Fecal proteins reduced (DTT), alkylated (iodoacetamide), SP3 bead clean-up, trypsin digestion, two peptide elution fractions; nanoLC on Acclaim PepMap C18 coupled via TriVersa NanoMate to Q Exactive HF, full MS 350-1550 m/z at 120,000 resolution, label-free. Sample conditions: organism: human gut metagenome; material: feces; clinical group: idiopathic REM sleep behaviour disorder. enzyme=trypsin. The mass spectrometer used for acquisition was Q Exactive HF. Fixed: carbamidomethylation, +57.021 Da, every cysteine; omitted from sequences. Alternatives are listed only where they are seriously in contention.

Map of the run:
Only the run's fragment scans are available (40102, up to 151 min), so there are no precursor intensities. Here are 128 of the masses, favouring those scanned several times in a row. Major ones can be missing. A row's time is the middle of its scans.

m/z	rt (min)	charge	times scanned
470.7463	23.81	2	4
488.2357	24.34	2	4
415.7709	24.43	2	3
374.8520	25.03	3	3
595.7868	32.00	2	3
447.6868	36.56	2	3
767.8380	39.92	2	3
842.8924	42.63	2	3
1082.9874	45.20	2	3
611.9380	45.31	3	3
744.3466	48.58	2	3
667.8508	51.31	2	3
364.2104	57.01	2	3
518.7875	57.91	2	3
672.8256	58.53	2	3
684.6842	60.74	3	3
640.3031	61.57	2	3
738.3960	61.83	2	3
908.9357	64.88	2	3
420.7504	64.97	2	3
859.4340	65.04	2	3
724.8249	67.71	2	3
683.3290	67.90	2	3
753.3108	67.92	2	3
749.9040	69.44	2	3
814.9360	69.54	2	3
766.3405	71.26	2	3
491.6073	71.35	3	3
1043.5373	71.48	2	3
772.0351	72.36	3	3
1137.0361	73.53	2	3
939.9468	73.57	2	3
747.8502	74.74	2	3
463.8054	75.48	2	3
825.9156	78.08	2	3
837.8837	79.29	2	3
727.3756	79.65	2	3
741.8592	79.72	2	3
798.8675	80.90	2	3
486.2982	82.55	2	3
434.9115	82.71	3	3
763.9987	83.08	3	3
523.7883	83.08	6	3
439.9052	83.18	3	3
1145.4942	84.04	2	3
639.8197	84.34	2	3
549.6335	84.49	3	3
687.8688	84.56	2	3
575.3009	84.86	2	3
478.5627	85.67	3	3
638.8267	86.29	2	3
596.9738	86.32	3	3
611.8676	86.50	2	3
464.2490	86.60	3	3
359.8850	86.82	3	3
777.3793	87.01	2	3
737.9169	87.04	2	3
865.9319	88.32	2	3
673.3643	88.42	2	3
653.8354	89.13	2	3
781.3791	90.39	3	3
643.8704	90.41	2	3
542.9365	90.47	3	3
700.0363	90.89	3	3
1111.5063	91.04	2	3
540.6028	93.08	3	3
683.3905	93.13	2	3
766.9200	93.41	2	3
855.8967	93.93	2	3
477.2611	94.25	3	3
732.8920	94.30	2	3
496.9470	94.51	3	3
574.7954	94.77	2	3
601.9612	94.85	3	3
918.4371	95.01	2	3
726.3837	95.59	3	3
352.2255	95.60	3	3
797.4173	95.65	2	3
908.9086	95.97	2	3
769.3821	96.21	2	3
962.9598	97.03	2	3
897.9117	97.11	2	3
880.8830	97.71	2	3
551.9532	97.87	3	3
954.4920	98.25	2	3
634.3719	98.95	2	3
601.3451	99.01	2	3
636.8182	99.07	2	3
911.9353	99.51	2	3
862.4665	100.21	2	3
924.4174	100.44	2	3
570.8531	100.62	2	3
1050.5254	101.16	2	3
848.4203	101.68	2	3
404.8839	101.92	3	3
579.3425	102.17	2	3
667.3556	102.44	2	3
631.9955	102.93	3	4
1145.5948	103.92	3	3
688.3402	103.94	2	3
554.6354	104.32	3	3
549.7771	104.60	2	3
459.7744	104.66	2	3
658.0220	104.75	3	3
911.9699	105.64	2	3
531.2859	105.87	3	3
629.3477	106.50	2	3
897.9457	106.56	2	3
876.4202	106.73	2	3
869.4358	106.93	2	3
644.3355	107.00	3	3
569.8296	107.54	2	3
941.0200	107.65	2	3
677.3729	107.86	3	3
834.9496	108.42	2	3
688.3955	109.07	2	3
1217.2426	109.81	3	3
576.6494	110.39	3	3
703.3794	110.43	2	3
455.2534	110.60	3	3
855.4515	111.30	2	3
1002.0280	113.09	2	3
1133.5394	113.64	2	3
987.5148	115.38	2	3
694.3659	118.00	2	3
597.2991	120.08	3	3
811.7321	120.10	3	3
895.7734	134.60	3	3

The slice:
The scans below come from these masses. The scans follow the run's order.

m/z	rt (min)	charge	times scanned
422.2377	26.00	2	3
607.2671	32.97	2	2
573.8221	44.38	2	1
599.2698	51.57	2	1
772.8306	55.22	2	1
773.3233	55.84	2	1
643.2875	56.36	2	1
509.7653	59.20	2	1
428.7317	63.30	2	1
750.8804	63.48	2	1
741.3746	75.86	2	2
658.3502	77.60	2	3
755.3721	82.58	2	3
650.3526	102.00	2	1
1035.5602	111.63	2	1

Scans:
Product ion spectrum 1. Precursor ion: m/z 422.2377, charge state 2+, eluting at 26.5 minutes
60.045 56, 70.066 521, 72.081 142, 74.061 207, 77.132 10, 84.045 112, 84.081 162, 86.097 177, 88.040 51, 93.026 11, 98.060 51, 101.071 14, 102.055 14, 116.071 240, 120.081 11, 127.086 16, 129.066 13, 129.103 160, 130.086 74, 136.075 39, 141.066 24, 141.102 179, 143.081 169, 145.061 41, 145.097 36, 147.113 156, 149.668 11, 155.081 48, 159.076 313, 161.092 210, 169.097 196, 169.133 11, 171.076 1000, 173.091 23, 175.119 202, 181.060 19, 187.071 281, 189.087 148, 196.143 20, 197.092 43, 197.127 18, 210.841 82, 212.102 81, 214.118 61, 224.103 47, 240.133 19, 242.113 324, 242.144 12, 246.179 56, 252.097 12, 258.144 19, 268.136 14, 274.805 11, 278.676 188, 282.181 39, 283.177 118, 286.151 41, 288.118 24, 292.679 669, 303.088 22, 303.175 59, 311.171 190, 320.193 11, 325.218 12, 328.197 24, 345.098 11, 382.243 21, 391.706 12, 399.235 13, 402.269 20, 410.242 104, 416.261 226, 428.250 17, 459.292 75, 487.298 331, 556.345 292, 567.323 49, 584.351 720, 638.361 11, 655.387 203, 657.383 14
Ions assigned: 175.119 = y1 | 303.175 = y2 | 416.261 = y3 | 487.298 = y4 | 584.351 = y5 | 292.679 = y5^2 | 655.387 = y6 | 328.197 = y6^2 | 189.087 = b2 | 286.151 = y2-NH3 | 399.235 = y3-NH3 | 567.323 = y5-NH3 | 638.361 = y6-NH3 | 171.076 = b2-H2O | 242.113 = b3-H2O | 60.045 = a1 | 161.092 = a2 | 141.102 = internal AP-CO | 145.097 = internal TA-CO | 155.081 = internal TA-H2O | 169.097 = internal AP | 173.091 = internal TA | 240.133 = internal APA | 282.181 = internal PAL | 410.242 = internal PALQ | 70.066 = immonium P | 74.061 = immonium T | 84.045 = immonium Q-NH3 | 86.097 = immonium L/I | 101.071 = immonium Q
Top candidate: STAPALQR, probability 99%

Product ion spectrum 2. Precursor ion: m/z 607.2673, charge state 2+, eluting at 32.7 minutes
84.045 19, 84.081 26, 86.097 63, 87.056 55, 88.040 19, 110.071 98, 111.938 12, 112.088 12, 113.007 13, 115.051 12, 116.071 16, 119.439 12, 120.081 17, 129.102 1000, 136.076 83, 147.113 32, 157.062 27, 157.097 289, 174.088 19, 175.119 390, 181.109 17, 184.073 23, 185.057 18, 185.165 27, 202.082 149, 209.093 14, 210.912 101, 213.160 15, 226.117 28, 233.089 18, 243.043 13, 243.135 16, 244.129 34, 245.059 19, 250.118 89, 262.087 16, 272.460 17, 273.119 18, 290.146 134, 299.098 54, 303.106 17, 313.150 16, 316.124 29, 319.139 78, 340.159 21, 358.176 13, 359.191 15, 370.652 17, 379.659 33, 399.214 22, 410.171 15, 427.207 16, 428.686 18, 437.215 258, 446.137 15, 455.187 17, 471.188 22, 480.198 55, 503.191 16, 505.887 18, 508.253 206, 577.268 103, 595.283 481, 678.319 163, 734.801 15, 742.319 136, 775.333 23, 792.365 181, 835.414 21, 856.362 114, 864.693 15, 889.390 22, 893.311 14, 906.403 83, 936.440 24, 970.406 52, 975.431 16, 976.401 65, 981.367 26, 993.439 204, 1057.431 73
Ions assigned: 175.119 = y1 | 290.146 = y2 | 437.215 = y3 | 508.253 = y4 | 595.283 = y5 | 742.319 = y6 | 856.362 = y7 | 428.686 = y7^2 | 970.406 = y8 | 1057.431 = y9 | 157.097 = b2 | 244.129 = b3 | 358.176 = b4 | 273.119 = y2-NH3 | 577.268 = y5-H2O | 678.319 = y6-CH4SO | 792.365 = y7-CH4SO | 906.403 = y8-CH4SO | 993.439 = y9-CH4SO | 226.117 = b3-H2O | 340.159 = b4-H2O | 455.187 = b5-NH3 | 129.102 = a2 | 174.088 = internal SN-CO | 184.073 = internal SN-H2O | 202.082 = internal SN | 262.087 = internal NM(ox) | 316.124 = internal SNN | 87.056 = immonium N | 88.040 = immonium D | 112.088 = immonium R-NH3 | 120.081 = immonium F
Top candidate: GVSNNM(ox)SAFDR, probability 99%

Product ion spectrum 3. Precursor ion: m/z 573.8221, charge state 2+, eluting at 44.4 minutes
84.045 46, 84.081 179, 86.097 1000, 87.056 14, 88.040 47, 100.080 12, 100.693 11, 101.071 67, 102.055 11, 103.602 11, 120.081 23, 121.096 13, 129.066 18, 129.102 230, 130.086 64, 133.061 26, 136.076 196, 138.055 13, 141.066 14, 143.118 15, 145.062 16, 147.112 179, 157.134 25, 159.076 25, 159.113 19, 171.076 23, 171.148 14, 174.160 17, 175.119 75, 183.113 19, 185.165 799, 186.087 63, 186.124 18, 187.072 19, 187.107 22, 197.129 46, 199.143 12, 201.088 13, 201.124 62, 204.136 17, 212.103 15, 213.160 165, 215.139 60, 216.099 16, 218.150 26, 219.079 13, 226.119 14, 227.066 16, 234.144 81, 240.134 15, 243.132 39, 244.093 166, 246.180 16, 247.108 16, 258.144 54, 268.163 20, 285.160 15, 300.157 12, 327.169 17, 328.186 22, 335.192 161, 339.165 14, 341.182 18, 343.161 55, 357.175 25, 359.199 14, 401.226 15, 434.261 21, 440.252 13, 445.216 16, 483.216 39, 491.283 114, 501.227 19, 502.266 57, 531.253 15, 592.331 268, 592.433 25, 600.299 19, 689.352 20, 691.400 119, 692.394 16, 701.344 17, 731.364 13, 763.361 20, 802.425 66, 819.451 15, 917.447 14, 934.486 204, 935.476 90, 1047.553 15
Ions assigned: 147.112 = y1 | 234.144 = y2 | 335.192 = y3 | 434.261 = y4 | 491.283 = y5 | 592.331 = y6 | 691.400 = y7 | 819.451 = y8 | 934.486 = y9 | 1047.553 = y10 | 213.160 = b2 | 328.186 = b3 | 129.102 = y1-H2O | 130.086 = y1-NH3 | 802.425 = y8-NH3 | 401.226 = y8-H2O^2 | 917.447 = y9-NH3 | 185.165 = a2 | 141.066 = internal TG-H2O | 159.076 = internal TG | 183.113 = internal VT-H2O | 201.124 = internal VT | 216.099 = internal DQ-CO | 240.134 = internal VTG-H2O | 244.093 = internal DQ | 258.144 = internal VTG | 343.161 = internal DQV | 357.175 = internal IDQ | 84.045 = immonium Q-NH3 | 84.081 = immonium K-NH3 | 86.097 = immonium L/I | 88.040 = immonium D | 101.071 = immonium Q
Top candidate: VIDQVTGVTSK, probability 99%

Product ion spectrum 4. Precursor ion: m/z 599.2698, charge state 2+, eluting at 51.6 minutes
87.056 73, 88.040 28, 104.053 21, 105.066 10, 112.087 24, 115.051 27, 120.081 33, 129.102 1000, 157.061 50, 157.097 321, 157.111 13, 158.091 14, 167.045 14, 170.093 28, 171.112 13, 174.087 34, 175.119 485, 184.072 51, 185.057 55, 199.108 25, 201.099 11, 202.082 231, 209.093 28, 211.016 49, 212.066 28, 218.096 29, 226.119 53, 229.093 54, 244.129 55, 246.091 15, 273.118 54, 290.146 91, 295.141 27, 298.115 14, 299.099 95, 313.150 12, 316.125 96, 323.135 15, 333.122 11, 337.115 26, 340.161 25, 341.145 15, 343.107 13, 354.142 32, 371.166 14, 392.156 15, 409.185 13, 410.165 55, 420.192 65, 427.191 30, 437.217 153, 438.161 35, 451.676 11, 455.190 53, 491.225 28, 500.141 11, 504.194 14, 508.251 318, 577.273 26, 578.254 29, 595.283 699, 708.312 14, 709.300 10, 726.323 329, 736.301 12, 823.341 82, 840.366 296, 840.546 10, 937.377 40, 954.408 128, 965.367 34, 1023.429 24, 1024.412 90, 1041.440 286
Compared with scan 2, this peptide measures about 15.99 Da lighter. Recurring here: that scan's b2, b3, y1, y2, y3, y4 and y5. Shifted by that mass: that scan's y6 to 726.323, y7 to 840.366, y8 to 954.408, y9 to 1041.440.
Ions assigned: 175.119 = y1 | 290.146 = y2 | 437.217 = y3 | 508.251 = y4 | 595.283 = y5 | 726.323 = y6 | 840.366 = y7 | 954.408 = y8 | 1041.440 = y9 | 157.097 = b2 | 244.129 = b3 | 158.091 = y1-NH3 | 273.118 = y2-NH3 | 420.192 = y3-NH3 | 491.225 = y4-NH3 | 577.273 = y5-H2O | 578.254 = y5-NH3 | 708.312 = y6-H2O | 709.300 = y6-NH3 | 823.341 = y7-NH3 | 937.377 = y8-NH3 | 1024.412 = y9-NH3 | 226.119 = b3-H2O | 340.161 = b4-H2O | 341.145 = b4-NH3 | 455.190 = b5-NH3 | 129.102 = a2 | 174.087 = internal SN-CO | 184.072 = internal SN-H2O | 201.099 = internal NN-CO | 202.082 = internal SN | 218.096 = internal NM-CO | 229.093 = internal NN | 246.091 = internal NM | 298.115 = internal SNN-H2O | 316.125 = internal SNN | 333.122 = internal NMS | 87.056 = immonium N | 88.040 = immonium D | 104.053 = immonium M | 112.087 = immonium R-NH3 | 120.081 = immonium F
Top candidate: GVSNNMSAFDR, probability 99%

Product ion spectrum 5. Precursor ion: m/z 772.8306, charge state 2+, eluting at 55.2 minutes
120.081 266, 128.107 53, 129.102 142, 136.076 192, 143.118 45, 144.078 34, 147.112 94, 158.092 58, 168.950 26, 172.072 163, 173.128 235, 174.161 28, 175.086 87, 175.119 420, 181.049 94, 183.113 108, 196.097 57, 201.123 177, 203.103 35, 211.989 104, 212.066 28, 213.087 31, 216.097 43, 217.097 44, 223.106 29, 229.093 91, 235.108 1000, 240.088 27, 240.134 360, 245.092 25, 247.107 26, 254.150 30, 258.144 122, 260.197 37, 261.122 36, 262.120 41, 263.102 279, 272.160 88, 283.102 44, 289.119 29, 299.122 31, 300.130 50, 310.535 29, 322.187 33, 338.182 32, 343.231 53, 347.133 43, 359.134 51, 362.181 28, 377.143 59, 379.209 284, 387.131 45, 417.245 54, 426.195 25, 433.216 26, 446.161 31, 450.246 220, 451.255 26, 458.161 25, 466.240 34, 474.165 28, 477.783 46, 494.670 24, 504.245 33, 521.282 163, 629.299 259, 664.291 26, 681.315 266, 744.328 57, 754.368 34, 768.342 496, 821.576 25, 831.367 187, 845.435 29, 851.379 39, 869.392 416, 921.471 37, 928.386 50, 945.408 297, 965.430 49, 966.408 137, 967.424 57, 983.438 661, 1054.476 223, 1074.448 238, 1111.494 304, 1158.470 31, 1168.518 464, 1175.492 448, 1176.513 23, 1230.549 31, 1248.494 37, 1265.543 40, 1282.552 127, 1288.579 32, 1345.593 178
Ions assigned: 175.119 = y1 | 322.187 = y2 | 379.209 = y3 | 450.246 = y4 | 521.282 = y5 | 681.315 = y6 | 768.342 = y7 | 869.392 = y8 | 983.438 = y9 | 1054.476 = y10 | 1111.494 = y11 | 1168.518 = y12 | 1282.552 = y13 | 263.102 = b2 | 377.143 = b3 | 158.092 = y1-NH3 | 362.181 = y3-NH3 | 433.216 = y4-NH3 | 664.291 = y6-NH3 | 851.379 = y8-H2O | 426.195 = y8-H2O^2 | 965.430 = y9-H2O | 966.408 = y9-NH3 | 1265.543 = y13-NH3 | 245.092 = b2-H2O | 359.134 = b3-H2O | 474.165 = b5-NH3 | 235.108 = a2 | 144.078 = internal NG-CO | 172.072 = internal NG | 216.097 = internal NT | 229.093 = internal NGG | 262.120 = internal FN | 300.130 = internal NGGA | 120.081 = immonium F
Top candidate: DFNGGANTSCAAGFR, probability 99%
Likely interfering peptide: VTGLTENSDYQYR, charge 2, m/z 773.36; its peaks: 201.123 = b2 | 258.144 = b3 | 338.182 = y2 | 466.240 = y3 | 744.328 = y5 | 831.367 = y6 | 945.408 = y7 | 1074.448 = y8 | 1175.492 = y9 | 1288.579 = y10 | 1345.593 = y11

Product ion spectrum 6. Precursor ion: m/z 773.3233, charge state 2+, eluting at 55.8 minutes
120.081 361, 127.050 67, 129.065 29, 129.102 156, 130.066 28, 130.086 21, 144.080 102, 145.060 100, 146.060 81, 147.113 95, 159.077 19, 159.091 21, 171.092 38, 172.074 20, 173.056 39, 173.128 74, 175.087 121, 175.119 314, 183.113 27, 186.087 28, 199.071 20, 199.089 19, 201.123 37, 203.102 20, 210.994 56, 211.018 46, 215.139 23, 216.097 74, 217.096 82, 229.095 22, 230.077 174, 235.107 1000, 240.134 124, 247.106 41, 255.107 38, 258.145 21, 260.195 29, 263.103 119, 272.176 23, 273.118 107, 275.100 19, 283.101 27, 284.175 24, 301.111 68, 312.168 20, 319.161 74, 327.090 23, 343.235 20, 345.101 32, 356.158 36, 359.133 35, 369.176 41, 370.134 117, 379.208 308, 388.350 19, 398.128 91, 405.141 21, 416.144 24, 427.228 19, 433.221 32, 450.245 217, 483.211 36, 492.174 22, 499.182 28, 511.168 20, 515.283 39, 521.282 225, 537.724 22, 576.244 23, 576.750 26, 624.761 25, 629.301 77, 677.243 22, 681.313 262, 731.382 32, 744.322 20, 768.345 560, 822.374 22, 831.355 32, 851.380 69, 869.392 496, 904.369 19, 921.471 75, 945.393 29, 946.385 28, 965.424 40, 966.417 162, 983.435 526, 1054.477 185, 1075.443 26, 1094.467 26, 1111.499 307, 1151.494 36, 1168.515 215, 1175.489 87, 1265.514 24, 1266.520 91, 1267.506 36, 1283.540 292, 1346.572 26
Compared with scan 5, the neutral mass is about 0.99 Da heavier. Shared peaks include that scan's y5, y6, y7, y8, y9, y10, y11 and y12. Moved by the same mass: that scan's y13 to 1283.540.
Ions assigned: 175.119 = y1 | 379.208 = y3 | 450.245 = y4 | 521.282 = y5 | 681.313 = y6 | 768.345 = y7 | 869.392 = y8 | 983.435 = y9 | 1054.477 = y10 | 1111.499 = y11 | 1168.515 = y12 | 1283.540 = y13 | 263.103 = b2 | 492.174 = b5 | 433.221 = y4-NH3 | 851.380 = y8-H2O | 965.424 = y9-H2O | 966.417 = y9-NH3 | 483.211 = y9-H2O^2 | 1094.467 = y11-NH3 | 1151.494 = y12-NH3 | 576.244 = y12-NH3^2 | 1266.520 = y13-NH3 | 235.107 = a2 | 129.065 = internal GA | 145.060 = internal N(deam)G-CO | 173.056 = internal N(deam)G | 186.087 = internal AN | 216.097 = internal NT | 230.077 = internal N(deam)GG | 301.111 = internal N(deam)GGA | 120.081 = immonium F | 576.750 = y12-NH3^2 M+1
Top candidate: DFN(deam)GGANTSCAAGFR, probability 99%

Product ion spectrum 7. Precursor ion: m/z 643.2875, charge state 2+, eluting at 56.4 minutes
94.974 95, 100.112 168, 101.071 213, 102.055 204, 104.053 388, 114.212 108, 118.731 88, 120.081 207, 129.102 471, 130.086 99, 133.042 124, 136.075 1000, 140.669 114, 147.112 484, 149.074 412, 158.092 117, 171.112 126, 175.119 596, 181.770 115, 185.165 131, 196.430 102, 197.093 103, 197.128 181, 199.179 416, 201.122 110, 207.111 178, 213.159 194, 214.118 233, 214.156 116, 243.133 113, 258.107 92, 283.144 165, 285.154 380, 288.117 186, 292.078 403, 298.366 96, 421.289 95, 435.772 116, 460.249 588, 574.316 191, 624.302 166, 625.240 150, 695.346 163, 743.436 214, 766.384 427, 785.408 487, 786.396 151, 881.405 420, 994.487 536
Ions assigned: 175.119 = y1 | 624.302 = y5 | 695.346 = y6 | 766.384 = y7 | 881.405 = y8 | 994.487 = y9 | 292.078 = b2 | 158.092 = y1-NH3 | 258.107 = internal DAA | 101.071 = immonium Q | 104.053 = immonium M | 133.042 = immonium C(cam) | 136.075 = immonium Y
Top candidate: MCLDAAGYQTR, probability 95%

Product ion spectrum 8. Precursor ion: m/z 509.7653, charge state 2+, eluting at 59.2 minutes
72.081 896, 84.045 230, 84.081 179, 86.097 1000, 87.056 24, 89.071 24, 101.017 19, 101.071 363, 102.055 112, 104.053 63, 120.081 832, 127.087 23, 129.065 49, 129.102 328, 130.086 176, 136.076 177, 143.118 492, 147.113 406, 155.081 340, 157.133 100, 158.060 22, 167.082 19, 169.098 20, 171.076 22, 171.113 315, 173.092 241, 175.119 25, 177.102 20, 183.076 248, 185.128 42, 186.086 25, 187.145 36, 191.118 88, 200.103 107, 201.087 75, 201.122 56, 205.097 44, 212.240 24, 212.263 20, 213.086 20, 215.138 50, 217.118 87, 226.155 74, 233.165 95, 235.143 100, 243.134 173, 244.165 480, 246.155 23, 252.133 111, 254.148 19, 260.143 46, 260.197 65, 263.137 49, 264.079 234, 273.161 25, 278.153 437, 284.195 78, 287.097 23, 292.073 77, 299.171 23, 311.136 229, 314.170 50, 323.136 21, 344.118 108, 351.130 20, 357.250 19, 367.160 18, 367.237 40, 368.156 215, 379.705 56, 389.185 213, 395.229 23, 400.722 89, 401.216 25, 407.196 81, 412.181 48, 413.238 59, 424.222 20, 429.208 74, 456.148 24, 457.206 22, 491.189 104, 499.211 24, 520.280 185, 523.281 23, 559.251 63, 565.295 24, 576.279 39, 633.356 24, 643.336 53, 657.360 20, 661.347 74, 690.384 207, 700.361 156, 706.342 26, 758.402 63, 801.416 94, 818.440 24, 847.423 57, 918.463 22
Ions assigned: 147.113 = y1 | 278.153 = y2 | 407.196 = y3 | 520.280 = y4 | 690.384 = y6 | 818.440 = y7 | 201.087 = b2 | 129.102 = y1-H2O | 130.086 = y1-NH3 | 260.143 = y2-H2O | 389.185 = y3-H2O | 252.133 = y4-NH3^2 | 801.416 = y7-NH3 | 400.722 = y7-H2O^2 | 401.216 = y7-NH3^2 | 183.076 = b2-H2O | 311.136 = b3-H2O | 368.156 = b4-H2O | 102.055 = a1 | 173.092 = a2 | 284.195 = internal GLL | 299.171 = internal QGL | 413.238 = internal GLLE | 84.045 = immonium E-H2O | 84.081 = immonium K-NH3 | 86.097 = immonium L/I | 101.071 = immonium Q | 104.053 = immonium M
Top candidate: EAQGLLEMK, probability 99%

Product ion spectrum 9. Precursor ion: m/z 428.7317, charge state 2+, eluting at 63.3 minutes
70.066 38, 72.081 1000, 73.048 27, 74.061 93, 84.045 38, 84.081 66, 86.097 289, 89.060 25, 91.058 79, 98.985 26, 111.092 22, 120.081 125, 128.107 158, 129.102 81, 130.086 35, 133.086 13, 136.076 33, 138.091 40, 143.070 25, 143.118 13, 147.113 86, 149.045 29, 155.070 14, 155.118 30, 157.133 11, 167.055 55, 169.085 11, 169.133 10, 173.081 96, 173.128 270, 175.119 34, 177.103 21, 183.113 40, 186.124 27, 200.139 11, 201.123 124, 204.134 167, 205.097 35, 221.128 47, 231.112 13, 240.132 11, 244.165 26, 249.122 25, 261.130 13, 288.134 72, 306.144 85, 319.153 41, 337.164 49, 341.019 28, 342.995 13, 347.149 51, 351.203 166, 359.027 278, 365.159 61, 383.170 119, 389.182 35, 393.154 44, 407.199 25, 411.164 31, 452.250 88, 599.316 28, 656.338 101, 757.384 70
Ions assigned: no ion series assigned
Top candidate: none found

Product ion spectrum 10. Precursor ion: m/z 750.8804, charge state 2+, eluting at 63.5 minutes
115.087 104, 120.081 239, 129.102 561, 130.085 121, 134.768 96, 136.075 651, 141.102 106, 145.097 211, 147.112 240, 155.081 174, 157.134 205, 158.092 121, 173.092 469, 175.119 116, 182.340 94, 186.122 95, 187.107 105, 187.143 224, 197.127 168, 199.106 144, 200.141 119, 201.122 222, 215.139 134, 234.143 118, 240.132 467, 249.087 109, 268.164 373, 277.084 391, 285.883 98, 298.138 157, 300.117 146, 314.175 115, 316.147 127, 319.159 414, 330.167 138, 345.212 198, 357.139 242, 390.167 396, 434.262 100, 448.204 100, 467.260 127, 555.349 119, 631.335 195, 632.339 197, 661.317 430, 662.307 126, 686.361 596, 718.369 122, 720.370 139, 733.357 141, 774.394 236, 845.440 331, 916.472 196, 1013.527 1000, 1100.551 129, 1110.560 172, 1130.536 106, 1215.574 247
Ions assigned: 147.112 = y1 | 319.159 = y3 | 448.204 = y4 | 661.317 = y6 | 774.394 = y7 | 845.440 = y8 | 916.472 = y9 | 1013.527 = y10 | 1100.551 = y11 | 1215.574 = y12 | 173.092 = b2 | 129.102 = y1-H2O | 130.085 = y1-NH3 | 155.081 = b2-H2O | 268.164 = b3-H2O | 145.097 = a2 | 240.132 = internal PAA | 298.138 = internal IDS-H2O | 300.117 = internal DSP | 316.147 = internal IDS | 330.167 = internal TID | 467.260 = internal PAAIN
Top candidate: ATIDSPAAINVEGDK, probability 99%

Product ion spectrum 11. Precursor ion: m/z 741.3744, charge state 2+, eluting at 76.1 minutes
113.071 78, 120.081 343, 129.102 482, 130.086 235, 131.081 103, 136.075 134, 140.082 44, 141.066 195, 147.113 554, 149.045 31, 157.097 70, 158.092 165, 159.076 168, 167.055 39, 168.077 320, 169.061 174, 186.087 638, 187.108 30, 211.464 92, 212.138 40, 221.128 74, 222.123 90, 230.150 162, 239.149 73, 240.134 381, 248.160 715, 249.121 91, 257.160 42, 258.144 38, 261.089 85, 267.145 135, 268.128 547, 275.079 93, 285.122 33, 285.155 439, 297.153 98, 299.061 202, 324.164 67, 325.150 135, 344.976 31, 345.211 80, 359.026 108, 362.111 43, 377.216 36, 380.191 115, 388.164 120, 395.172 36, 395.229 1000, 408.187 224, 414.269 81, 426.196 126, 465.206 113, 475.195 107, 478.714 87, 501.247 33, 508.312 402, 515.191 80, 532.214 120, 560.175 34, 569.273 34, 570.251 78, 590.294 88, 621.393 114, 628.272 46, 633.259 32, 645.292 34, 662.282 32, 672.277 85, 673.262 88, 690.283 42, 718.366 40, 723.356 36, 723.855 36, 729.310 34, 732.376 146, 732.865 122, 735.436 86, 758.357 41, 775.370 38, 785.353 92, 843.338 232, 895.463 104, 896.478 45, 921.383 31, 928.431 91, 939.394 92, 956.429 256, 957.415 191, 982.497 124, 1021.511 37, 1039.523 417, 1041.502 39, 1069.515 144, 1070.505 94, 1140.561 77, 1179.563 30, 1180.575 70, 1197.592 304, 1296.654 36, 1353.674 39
Ions assigned: 147.113 = y1 | 248.160 = y2 | 395.229 = y3 | 508.312 = y4 | 621.393 = y5 | 735.436 = y6 | 895.463 = y7 | 982.497 = y8 | 1039.523 = y9 | 1140.561 = y10 | 1197.592 = y11 | 1296.654 = y12 | 1353.674 = y13 | 186.087 = b2 | 285.155 = b3 | 129.102 = y1-H2O | 130.086 = y1-NH3 | 230.150 = y2-H2O | 377.216 = y3-H2O | 1021.511 = y9-H2O | 1180.575 = y11-NH3 | 590.294 = y11-H2O^2 | 168.077 = b2-H2O | 169.061 = b2-NH3 | 267.145 = b3-H2O | 268.128 = b3-NH3 | 324.164 = b4-H2O | 325.150 = b4-NH3 | 426.196 = b5-NH3 | 569.273 = b7-H2O | 570.251 = b7-NH3 | 843.338 = b9-H2O | 956.429 = b10-H2O | 957.415 = b10-NH3 | 1069.515 = b11-H2O | 1070.505 = b11-NH3 | 158.092 = a2 | 257.160 = a3 | 732.376 = prec-H2O^2 | 732.865 = prec-NH3^2 | 131.081 = internal GT-CO | 141.066 = internal GT-H2O | 157.097 = internal GV | 159.076 = internal GT | 221.128 = internal FT-CO | 240.134 = internal VGT-H2O | 249.121 = internal FT | 258.144 = internal VGT | 275.079 = internal CN | 362.111 = internal SCN | 388.164 = internal CNL | 475.195 = internal SCNL | 501.247 = internal CNLI | 120.081 = immonium F
Top candidate: QGVGTGSCNLIFTK, probability 99%

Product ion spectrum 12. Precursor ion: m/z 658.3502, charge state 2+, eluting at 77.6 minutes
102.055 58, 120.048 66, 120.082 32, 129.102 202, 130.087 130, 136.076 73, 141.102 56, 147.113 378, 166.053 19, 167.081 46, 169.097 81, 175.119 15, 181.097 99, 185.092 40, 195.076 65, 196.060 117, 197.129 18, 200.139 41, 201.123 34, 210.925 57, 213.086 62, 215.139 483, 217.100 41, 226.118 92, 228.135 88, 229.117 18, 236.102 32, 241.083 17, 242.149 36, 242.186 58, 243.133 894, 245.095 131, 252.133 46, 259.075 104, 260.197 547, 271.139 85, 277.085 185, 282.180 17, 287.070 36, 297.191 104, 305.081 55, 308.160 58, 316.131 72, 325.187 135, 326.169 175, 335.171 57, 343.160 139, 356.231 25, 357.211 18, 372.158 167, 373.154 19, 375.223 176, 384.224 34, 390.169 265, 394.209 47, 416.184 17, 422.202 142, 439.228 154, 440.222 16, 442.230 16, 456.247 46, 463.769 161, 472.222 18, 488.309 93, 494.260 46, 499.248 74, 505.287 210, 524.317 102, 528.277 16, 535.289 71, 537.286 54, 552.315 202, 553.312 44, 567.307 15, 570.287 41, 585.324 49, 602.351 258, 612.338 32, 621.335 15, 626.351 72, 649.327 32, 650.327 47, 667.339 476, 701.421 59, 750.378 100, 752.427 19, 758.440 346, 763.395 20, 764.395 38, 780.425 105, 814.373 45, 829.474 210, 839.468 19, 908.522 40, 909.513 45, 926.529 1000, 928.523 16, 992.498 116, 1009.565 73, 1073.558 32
Ions assigned: 147.113 = y1 | 260.197 = y2 | 375.223 = y3 | 488.309 = y4 | 602.351 = y5 | 701.421 = y6 | 758.440 = y7 | 829.474 = y8 | 926.529 = y9 | 463.769 = y9^2 | 1073.558 = y10 | 537.286 = y10^2 | 243.133 = b2 | 390.169 = b3 | 129.102 = y1-H2O | 130.087 = y1-NH3 | 242.186 = y2-H2O | 357.211 = y3-H2O | 585.324 = y5-NH3 | 908.522 = y9-H2O | 1009.565 = y10-CH4SO | 505.287 = y10-CH4SO^2 | 528.277 = y10-H2O^2 | 326.169 = b3-CH4SO | 372.158 = b3-H2O | 494.260 = b5-CH4SO | 764.395 = b8-CH4SO | 992.498 = b10-CH4SO | 215.139 = a2 | 626.351 = prec-CH4SO^2 | 141.102 = internal PA-CO | 169.097 = internal PA | 200.139 = internal NI-CO | 201.123 = internal ID-CO | 217.100 = internal M(ox)P-CO | 226.118 = internal PAG | 228.135 = internal NI | 229.117 = internal ID | 245.095 = internal M(ox)P | 259.075 = internal EM(ox)-H2O | 271.139 = internal GVN | 277.085 = internal EM(ox) | 316.131 = internal M(ox)PA | 325.187 = internal PAGV | 343.160 = internal NID | 373.154 = internal M(ox)PAG | 384.224 = internal GVNI | 439.228 = internal PAGVN | 442.230 = internal VNID | 456.247 = internal NIDI | 552.315 = internal PAGVNI | 102.055 = immonium E
Top candidate: LEM(ox)PAGVNIDIK, probability 99%

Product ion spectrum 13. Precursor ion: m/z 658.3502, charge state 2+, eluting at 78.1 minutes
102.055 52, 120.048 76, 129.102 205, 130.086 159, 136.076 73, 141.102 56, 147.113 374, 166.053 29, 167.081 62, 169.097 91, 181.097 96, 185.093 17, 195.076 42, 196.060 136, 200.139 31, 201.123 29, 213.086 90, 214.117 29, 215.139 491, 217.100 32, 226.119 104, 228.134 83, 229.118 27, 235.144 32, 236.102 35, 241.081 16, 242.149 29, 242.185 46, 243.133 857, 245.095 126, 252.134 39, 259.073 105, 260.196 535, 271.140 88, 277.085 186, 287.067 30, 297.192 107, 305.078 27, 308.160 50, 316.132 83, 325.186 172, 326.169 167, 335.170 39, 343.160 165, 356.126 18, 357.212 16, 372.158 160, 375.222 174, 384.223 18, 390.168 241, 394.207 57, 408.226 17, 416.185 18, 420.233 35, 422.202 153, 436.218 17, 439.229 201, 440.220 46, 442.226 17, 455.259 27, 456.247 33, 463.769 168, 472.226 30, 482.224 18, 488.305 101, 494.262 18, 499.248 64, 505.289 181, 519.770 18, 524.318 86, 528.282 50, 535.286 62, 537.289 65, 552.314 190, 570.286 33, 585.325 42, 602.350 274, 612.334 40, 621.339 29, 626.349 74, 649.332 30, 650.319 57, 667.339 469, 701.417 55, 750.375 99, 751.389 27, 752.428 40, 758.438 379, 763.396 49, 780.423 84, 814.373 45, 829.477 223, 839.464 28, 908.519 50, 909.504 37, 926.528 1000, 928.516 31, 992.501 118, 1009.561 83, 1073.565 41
The same precursor as scan 12. The peaks in common include that scan's y5, y6, y7, y8, y9, y9^2, y10 and y10^2.
Ions assigned: 147.113 = y1 | 260.196 = y2 | 375.222 = y3 | 488.305 = y4 | 602.350 = y5 | 701.417 = y6 | 758.438 = y7 | 829.477 = y8 | 926.528 = y9 | 463.769 = y9^2 | 1073.565 = y10 | 537.289 = y10^2 | 243.133 = b2 | 390.168 = b3 | 129.102 = y1-H2O | 130.086 = y1-NH3 | 242.185 = y2-H2O | 357.212 = y3-H2O | 585.325 = y5-NH3 | 908.519 = y9-H2O | 909.504 = y9-NH3 | 455.259 = y9-NH3^2 | 1009.561 = y10-CH4SO | 505.289 = y10-CH4SO^2 | 528.282 = y10-H2O^2 | 326.169 = b3-CH4SO | 372.158 = b3-H2O | 494.262 = b5-CH4SO | 992.501 = b10-CH4SO | 215.139 = a2 | 626.349 = prec-CH4SO^2 | 141.102 = internal PA-CO | 169.097 = internal PA | 200.139 = internal NI-CO | 201.123 = internal ID-CO | 214.117 = internal VN | 217.100 = internal M(ox)P-CO | 226.119 = internal PAG | 228.134 = internal NI | 229.118 = internal ID | 245.095 = internal M(ox)P | 259.073 = internal EM(ox)-H2O | 271.140 = internal GVN | 277.085 = internal EM(ox) | 316.132 = internal M(ox)PA | 325.186 = internal PAGV | 343.160 = internal NID | 384.223 = internal GVNI | 439.229 = internal PAGVN | 442.226 = internal VNID | 456.247 = internal NIDI | 552.314 = internal PAGVNI | 102.055 = immonium E
Top candidate: LEM(ox)PAGVNIDIK, probability 99%

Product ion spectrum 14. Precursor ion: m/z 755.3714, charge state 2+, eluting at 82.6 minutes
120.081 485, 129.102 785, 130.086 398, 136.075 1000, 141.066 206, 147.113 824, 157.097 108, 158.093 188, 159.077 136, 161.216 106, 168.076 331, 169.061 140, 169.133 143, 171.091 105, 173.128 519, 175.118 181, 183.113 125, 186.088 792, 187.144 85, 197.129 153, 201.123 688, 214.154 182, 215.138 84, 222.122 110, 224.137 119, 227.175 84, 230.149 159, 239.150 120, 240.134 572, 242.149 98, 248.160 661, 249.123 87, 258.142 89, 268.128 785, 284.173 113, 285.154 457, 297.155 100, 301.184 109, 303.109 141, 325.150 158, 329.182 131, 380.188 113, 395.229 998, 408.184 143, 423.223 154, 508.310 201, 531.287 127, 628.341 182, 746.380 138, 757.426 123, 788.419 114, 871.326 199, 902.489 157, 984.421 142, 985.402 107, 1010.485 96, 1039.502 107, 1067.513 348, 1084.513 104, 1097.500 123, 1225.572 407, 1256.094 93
Relative to scan 11, the neutral mass is about 27.99 Da heavier. The peaks in common include that scan's b2, b3, y1, y2, y3 and y4. Shifted by that mass: scan 11's y8 to 1010.485, y9 to 1067.513, y11 to 1225.572.
Ions assigned: 147.113 = y1 | 248.160 = y2 | 395.229 = y3 | 508.310 = y4 | 1010.485 = y8 | 1067.513 = y9 | 1225.572 = y11 | 186.088 = b2 | 285.154 = b3 | 129.102 = y1-H2O | 130.086 = y1-NH3 | 230.149 = y2-H2O | 168.076 = b2-H2O | 169.061 = b2-NH3 | 268.128 = b3-NH3 | 325.150 = b4-NH3 | 871.326 = b9-H2O | 984.421 = b10-H2O | 985.402 = b10-NH3 | 1097.500 = b11-H2O | 158.093 = a2 | 746.380 = prec-H2O^2 | 141.066 = internal GT-H2O | 157.097 = internal GV | 159.077 = internal GT | 227.175 = internal LI | 240.134 = internal VGT-H2O | 249.123 = internal FT | 258.142 = internal VGT | 120.081 = immonium F
Top candidate: QGVGTGS(fo)CNLIFTK, probability 85%

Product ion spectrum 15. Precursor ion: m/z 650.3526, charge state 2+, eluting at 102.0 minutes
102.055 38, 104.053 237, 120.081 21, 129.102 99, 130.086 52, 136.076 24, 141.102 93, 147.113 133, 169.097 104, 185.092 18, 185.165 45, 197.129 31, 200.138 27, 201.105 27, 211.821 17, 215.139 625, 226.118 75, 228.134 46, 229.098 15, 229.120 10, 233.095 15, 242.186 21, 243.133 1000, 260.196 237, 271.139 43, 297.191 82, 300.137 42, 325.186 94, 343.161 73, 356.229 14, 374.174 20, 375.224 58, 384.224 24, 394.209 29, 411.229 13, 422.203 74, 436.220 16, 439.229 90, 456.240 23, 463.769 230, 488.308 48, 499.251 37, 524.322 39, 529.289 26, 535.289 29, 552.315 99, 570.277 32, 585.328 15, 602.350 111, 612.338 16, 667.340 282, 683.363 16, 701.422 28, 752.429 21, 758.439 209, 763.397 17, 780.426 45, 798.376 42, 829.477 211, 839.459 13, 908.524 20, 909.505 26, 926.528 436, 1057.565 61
Against scan 12, the neutral mass is about 16.00 Da lighter. The peaks in common include scan 12's y3, y4, y5, y6, y7, y8, y9 and y9^2. Shifted by that mass, divided by the ion's charge: that scan's b3 to 374.174, y10 to 1057.565, y10^2 to 529.289.
Ions assigned: 147.113 = y1 | 260.196 = y2 | 375.224 = y3 | 488.308 = y4 | 602.350 = y5 | 701.422 = y6 | 758.439 = y7 | 829.477 = y8 | 926.528 = y9 | 463.769 = y9^2 | 1057.565 = y10 | 529.289 = y10^2 | 243.133 = b2 | 374.174 = b3 | 129.102 = y1-H2O | 130.086 = y1-NH3 | 242.186 = y2-H2O | 585.328 = y5-NH3 | 908.524 = y9-H2O | 909.505 = y9-NH3 | 215.139 = a2 | 141.102 = internal PA-CO | 169.097 = internal PA | 200.138 = internal NI-CO | 201.105 = internal MP-CO | 226.118 = internal PAG | 228.134 = internal NI | 229.098 = internal MP | 229.120 = internal ID | 271.139 = internal GVN | 300.137 = internal MPA | 325.186 = internal PAGV | 343.161 = internal NID | 384.224 = internal GVNI | 439.229 = internal PAGVN | 552.315 = internal PAGVNI | 102.055 = immonium E | 104.053 = immonium M
Top candidate: LEMPAGVNIDIK, probability 99%

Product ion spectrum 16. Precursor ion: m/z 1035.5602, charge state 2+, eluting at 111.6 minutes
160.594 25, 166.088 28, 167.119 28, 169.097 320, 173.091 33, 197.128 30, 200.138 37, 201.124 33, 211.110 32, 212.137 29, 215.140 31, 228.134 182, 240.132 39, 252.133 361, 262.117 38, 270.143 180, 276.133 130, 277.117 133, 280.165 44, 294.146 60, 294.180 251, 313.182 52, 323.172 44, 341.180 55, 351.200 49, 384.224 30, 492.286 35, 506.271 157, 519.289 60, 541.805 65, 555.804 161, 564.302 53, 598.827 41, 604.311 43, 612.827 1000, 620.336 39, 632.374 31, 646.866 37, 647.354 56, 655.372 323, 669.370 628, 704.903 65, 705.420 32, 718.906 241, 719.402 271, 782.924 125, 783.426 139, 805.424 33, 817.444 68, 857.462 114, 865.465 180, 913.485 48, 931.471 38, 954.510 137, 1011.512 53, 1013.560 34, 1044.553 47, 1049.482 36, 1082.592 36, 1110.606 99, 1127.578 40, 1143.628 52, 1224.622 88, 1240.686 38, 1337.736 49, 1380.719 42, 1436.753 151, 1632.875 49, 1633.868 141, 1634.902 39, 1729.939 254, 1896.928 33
Ions assigned: 166.088 = y1 | 294.146 = y2 | 620.336 = y5 | 719.402 = y6 | 913.485 = y8 | 1436.753 = y14 | 1632.875 = y16 | 1729.939 = y17 | 865.465 = y17^2 | 173.091 = b2 | 270.143 = b3 | 341.180 = b4 | 782.924 = b17^2 | 276.133 = y2-H2O | 277.117 = y2-NH3 | 252.133 = b3-H2O | 323.172 = b4-H2O | 294.180 = internal PPV | 351.200 = internal PPVG | 384.224 = internal GVNI | 519.289 = internal PAPPVG | 783.426 = b17^2 M+1
Top candidate: ATPAPPVGPALGQHGVNIVQF, probability 99%

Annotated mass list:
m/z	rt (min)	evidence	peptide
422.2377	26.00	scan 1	STAPALQR
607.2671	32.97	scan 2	GVSNNM(ox)SAFDR
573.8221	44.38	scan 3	VIDQVTGVTSK
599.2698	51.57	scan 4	GVSNNMSAFDR
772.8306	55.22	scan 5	DFNGGANTSCAAGFR
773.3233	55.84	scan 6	DFN(deam)GGANTSCAAGFR
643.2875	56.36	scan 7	MCLDAAGYQTR
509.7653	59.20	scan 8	EAQGLLEMK
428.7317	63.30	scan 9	not assigned
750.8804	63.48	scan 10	ATIDSPAAINVEGDK
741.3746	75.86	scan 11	QGVGTGSCNLIFTK
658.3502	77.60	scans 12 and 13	LEM(ox)PAGVNIDIK
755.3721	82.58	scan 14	QGVGTGS(fo)CNLIFTK
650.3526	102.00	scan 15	LEMPAGVNIDIK
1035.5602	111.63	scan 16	ATPAPPVGPALGQHGVNIVQF